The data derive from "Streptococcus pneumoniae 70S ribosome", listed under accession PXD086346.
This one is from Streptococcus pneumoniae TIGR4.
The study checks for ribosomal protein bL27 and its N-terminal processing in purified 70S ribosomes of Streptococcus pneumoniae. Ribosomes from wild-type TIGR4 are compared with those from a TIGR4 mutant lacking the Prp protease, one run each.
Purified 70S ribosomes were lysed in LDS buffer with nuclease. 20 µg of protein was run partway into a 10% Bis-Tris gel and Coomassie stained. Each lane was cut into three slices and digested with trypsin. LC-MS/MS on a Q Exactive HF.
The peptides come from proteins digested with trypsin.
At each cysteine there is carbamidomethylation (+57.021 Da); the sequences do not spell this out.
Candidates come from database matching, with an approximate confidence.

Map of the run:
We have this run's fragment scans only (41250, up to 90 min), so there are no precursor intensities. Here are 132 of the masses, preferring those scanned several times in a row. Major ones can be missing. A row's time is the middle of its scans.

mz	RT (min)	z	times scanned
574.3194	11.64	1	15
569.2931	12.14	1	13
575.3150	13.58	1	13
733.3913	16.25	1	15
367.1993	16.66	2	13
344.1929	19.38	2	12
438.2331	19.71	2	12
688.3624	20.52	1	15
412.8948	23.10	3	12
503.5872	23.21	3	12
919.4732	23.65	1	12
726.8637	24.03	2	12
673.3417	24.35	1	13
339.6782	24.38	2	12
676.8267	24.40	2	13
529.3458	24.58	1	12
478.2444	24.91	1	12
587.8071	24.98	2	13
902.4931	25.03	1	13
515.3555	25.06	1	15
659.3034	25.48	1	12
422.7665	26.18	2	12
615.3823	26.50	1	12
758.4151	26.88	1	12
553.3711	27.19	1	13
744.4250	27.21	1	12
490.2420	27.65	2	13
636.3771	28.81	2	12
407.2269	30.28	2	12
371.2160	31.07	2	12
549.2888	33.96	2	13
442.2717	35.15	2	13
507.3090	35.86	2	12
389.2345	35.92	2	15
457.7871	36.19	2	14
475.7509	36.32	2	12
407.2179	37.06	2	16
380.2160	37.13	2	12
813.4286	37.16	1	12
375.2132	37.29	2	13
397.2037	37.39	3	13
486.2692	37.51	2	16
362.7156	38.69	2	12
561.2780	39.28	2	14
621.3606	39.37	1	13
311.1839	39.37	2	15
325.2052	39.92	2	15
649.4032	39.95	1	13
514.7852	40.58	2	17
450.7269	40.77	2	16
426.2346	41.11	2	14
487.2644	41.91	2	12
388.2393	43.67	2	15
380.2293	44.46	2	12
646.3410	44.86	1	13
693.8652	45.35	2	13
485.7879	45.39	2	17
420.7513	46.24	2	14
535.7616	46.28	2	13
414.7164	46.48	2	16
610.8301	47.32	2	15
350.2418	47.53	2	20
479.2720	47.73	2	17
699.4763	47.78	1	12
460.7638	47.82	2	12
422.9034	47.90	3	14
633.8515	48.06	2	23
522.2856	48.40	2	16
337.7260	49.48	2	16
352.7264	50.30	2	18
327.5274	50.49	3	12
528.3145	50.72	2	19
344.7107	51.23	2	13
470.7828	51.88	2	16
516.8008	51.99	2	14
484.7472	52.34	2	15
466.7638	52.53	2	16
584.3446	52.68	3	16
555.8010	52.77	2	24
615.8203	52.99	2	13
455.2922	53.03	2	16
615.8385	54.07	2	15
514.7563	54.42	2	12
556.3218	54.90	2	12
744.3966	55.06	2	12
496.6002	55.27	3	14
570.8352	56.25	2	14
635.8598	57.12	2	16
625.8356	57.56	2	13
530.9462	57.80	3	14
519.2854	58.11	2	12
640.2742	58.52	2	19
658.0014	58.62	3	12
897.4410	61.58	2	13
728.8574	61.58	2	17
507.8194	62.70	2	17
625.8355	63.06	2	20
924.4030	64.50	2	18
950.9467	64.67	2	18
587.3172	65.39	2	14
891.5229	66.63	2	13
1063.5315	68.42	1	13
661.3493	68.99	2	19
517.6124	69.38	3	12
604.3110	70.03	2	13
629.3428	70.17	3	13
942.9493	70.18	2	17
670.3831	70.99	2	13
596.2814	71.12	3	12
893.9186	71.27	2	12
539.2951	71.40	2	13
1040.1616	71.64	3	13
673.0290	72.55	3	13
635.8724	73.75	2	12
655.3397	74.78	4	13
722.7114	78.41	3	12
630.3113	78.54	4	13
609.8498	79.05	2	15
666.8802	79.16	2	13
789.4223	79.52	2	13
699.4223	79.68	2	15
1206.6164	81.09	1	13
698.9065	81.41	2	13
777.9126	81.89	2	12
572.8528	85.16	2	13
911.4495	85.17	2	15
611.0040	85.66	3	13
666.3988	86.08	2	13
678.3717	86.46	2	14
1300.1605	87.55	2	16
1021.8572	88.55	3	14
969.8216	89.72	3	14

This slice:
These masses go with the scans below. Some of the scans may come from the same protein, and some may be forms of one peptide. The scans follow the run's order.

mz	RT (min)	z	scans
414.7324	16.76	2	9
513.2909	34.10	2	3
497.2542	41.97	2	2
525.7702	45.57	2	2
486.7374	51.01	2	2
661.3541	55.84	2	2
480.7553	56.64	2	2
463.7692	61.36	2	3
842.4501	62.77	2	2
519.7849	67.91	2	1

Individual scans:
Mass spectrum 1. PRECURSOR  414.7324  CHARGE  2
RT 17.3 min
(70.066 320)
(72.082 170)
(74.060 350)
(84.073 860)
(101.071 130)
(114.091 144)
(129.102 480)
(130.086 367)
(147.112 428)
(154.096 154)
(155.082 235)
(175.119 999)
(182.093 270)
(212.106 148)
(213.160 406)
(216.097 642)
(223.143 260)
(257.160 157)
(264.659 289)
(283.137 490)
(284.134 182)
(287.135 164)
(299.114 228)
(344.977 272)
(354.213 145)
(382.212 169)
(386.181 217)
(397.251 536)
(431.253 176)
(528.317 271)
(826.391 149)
Proposed peptides: none found

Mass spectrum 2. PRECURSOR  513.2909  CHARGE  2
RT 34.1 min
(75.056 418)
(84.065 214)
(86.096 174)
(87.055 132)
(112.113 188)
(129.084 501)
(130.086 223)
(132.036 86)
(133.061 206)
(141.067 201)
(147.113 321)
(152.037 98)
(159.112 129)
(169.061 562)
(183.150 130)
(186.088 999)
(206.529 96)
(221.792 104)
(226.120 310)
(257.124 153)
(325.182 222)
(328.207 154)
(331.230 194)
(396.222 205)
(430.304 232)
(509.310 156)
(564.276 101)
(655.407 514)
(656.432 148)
Proposed peptides:
- GQANPQVALK (near certain)
Protein: Aspartyl/glutamyl-tRNA(Asn/Gln) amidotransferase subunit B (gatB, Q97SE7)
Explained peaks: 86.096 L/I immonium | 87.055 N immonium | 130.086 y1-NH3 | 147.113 y1 | 169.061 b2-NH3 | 186.088 b2 | 226.120 int PQ | 257.124 b3 | 328.207 y6^2 | 331.230 y3 | 396.222 int PQVA | 430.304 y4 | 509.310 int PQVAL | 655.407 y6

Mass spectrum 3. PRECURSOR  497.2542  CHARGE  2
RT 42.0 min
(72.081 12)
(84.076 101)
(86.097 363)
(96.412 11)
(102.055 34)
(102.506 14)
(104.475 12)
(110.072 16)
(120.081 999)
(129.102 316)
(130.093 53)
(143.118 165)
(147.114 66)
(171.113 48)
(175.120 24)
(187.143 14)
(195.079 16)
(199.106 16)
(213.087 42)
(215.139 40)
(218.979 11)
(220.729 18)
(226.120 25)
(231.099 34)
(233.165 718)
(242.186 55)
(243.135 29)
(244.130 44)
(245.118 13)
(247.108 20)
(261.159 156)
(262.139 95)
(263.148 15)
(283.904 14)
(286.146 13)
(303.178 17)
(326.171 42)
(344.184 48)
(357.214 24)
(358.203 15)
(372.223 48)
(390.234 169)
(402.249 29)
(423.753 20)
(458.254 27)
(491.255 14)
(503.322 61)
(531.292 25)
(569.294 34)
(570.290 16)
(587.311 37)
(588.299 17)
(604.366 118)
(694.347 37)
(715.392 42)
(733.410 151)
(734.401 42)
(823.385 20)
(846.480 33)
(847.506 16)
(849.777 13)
Proposed peptides:
- GLEYEVQR (near certain)
Protein: Aspartyl/glutamyl-tRNA(Asn/Gln) amidotransferase subunit B (gatB, Q97SE7)
Explained peaks: 72.081 V immonium | 86.097 L/I immonium | 102.055 E immonium | 143.118 a2 | 171.113 b2 | 175.120 y1 | 286.146 y2-NH3 | 303.178 y2 | 402.249 y3 | 531.292 y4 | 694.347 y5 | 823.385 y6
Probably mixed in: FLETIKDK/2 at m/z 497.28, with 147.114 y1 | 261.159 b2 | 262.139 y2 | 390.234 y3 | 491.255 b4 | 503.322 y4 | 604.366 y5 | 733.410 y6

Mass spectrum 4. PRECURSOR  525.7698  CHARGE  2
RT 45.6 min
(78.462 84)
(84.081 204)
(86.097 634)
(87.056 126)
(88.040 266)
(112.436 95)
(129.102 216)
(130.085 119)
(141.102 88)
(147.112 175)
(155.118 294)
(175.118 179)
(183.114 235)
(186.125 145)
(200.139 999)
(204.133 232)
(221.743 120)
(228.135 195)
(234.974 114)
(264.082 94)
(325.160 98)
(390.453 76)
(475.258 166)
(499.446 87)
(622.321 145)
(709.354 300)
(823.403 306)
Proposed peptides:
- NLNSFSNVR (near certain)
Protein: Aspartyl/glutamyl-tRNA(Asn/Gln) amidotransferase subunit B (gatB, Q97SE7)
Explained peaks: 86.097 L/I immonium | 87.056 a1 | 175.118 y1 | 200.139 a2 | 228.135 b2 | 475.258 y4 | 622.321 y5 | 709.354 y6 | 823.403 y7

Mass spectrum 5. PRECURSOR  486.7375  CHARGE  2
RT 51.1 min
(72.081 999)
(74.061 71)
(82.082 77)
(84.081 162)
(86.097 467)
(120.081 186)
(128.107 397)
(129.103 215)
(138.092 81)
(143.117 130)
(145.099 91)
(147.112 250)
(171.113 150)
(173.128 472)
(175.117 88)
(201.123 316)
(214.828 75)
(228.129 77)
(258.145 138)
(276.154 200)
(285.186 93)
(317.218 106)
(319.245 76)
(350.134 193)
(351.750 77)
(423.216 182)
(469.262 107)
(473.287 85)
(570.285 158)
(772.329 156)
Proposed peptides:
- VTSDFFEK (near certain)
Protein: Aspartyl/glutamyl-tRNA(Asn/Gln) amidotransferase subunit B (gatB, Q97SE7)
Explained peaks: 72.081 V immonium | 74.061 T immonium | 84.081 K-NH3 immonium | 120.081 F immonium | 129.103 y1-H2O | 147.112 y1 | 173.128 a2 | 201.123 b2 | 258.145 y2-H2O | 276.154 y2 | 350.134 int SDF | 423.216 y3 | 570.285 y4

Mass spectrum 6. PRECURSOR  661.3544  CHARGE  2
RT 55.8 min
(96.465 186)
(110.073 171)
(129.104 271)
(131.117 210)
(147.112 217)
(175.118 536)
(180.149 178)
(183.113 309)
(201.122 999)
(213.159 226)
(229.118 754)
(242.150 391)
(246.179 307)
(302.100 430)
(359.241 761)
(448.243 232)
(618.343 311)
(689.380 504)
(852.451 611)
Proposed peptides:
- EVIQYAGISDVK (near certain)
Protein: Aspartyl/glutamyl-tRNA(Asn/Gln) amidotransferase subunit B (gatB, Q97SE7)
Explained peaks: 147.112 y1 | 201.122 a2 | 213.159 int VI | 229.118 b2 | 242.150 int IQ | 246.179 y2 | 448.243 y4 | 618.343 y6 | 689.380 y7 | 852.451 y8

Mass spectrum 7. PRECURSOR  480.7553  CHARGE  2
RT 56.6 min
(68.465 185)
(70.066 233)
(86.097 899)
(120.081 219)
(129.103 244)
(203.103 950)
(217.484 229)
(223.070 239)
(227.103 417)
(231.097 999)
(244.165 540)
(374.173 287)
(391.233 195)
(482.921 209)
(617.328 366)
Proposed peptides:
- TELPEFPK (near certain)
Protein: Aspartyl/glutamyl-tRNA(Asn/Gln) amidotransferase subunit B (gatB, Q97SE7)
Explained peaks: 70.066 P immonium | 86.097 L/I immonium | 120.081 F immonium | 129.103 y1-H2O | 203.103 a2 | 227.103 int PE | 231.097 b2 | 244.165 y2 | 374.173 int PEF | 391.233 y3 | 617.328 y5

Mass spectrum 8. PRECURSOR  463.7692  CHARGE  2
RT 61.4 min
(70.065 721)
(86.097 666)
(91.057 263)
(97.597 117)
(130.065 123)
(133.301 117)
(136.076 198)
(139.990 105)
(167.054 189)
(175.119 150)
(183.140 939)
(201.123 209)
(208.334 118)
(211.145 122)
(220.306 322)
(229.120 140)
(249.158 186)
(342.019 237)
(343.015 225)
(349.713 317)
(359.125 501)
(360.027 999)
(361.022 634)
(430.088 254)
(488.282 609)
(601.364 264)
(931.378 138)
Proposed peptides:
- LDPIEALR (near certain)
Protein: ABC transporter, permease protein (SP_0787, A0A0H2UPB4)
Explained peaks: 70.065 P immonium | 86.097 L/I immonium | 175.119 y1 | 201.123 a2 | 229.120 b2 | 349.713 y6^2 | 488.282 y4 | 601.364 y5

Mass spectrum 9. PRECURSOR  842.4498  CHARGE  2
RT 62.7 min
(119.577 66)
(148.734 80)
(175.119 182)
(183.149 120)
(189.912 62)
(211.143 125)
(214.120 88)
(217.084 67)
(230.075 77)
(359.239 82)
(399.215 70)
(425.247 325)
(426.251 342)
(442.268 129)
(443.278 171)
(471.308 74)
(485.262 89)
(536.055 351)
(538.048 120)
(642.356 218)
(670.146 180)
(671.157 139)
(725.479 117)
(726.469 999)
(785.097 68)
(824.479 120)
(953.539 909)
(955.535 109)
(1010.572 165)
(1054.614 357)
Proposed peptides:
- VNDTSLTPTLGPELAR (very likely)
Protein: ABC transporter, permease protein (SP_0787, A0A0H2UPB4)
Explained peaks: 175.119 y1 | 214.120 b2 | 359.239 y3 | 642.356 y6 | 953.539 y9

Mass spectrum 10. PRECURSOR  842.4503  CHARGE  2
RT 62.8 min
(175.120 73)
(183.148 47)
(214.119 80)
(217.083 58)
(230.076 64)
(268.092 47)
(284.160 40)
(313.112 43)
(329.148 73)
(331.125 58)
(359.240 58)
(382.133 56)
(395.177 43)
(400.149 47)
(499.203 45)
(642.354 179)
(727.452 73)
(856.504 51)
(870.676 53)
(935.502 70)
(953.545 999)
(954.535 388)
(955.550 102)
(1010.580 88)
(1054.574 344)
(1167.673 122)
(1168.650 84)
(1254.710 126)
Same precursor as scan 9 and at about the same time. Recurring here: that scan's b2, y1, y3, y6 and y9.
Proposed peptides:
- VNDTSLTPTLGPELAR (near certain)
Protein: ABC transporter, permease protein (SP_0787, A0A0H2UPB4)
Explained peaks: 175.120 y1 | 214.119 b2 | 217.083 int DT | 230.076 int ND | 313.112 int NDT-H2O | 329.148 b3 | 331.125 int NDT | 359.240 y3 | 642.354 y6 | 856.504 y8 | 953.545 y9 | 1054.574 y10 | 1167.673 y11 | 1254.710 y12

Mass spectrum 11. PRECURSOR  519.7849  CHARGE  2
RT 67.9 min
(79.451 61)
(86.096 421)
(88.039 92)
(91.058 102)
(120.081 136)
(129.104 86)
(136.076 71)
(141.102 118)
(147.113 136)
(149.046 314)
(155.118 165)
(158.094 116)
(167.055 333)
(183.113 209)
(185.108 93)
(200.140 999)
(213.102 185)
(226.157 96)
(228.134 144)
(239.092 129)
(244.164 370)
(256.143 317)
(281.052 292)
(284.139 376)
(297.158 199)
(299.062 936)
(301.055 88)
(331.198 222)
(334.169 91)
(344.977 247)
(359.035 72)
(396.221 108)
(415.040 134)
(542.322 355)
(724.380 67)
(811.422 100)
Proposed peptides:
- NISVFFSPK (near certain)
Protein: ABC transporter, permease protein (SP_0787, A0A0H2UPB4)
Explained peaks: 86.096 L/I immonium | 120.081 F immonium | 129.104 y1-H2O | 147.113 y1 | 200.140 a2 | 228.134 b2 | 244.164 y2 | 297.158 b3-H2O | 331.198 y3 | 396.221 b4-H2O | 811.422 y7

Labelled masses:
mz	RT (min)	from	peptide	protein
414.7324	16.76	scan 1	unknown	-
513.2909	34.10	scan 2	GQANPQVALK	gatB
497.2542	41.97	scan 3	GLEYEVQR	gatB
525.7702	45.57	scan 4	NLNSFSNVR	gatB
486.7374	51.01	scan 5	VTSDFFEK	gatB
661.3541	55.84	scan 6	EVIQYAGISDVK	gatB
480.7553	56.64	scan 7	TELPEFPK	gatB
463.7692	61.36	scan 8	LDPIEALR	ABC transporter, permease protein (A0A0H2UPB4)
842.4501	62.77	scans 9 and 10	VNDTSLTPTLGPELAR	ABC transporter, permease protein (A0A0H2UPB4)
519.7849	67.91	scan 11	NISVFFSPK	ABC transporter, permease protein (A0A0H2UPB4)

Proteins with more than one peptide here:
- Scans 2, 3, 4, 5, 6 and 7: 6 peptides of Aspartyl/glutamyl-tRNA(Asn/Gln) amidotransferase subunit B (gatB, Q97SE7). These scans cover residues 174-185, 215-223, 225-232, 292-299, 324-331 and 459-468 of its 480 residues.
- Scans 8, 9, 10 and 11: 3 peptides of ABC transporter, permease protein (SP_0787, A0A0H2UPB4). These scans cover residues 56-64, 241-256 and 410-417 of its 419 residues.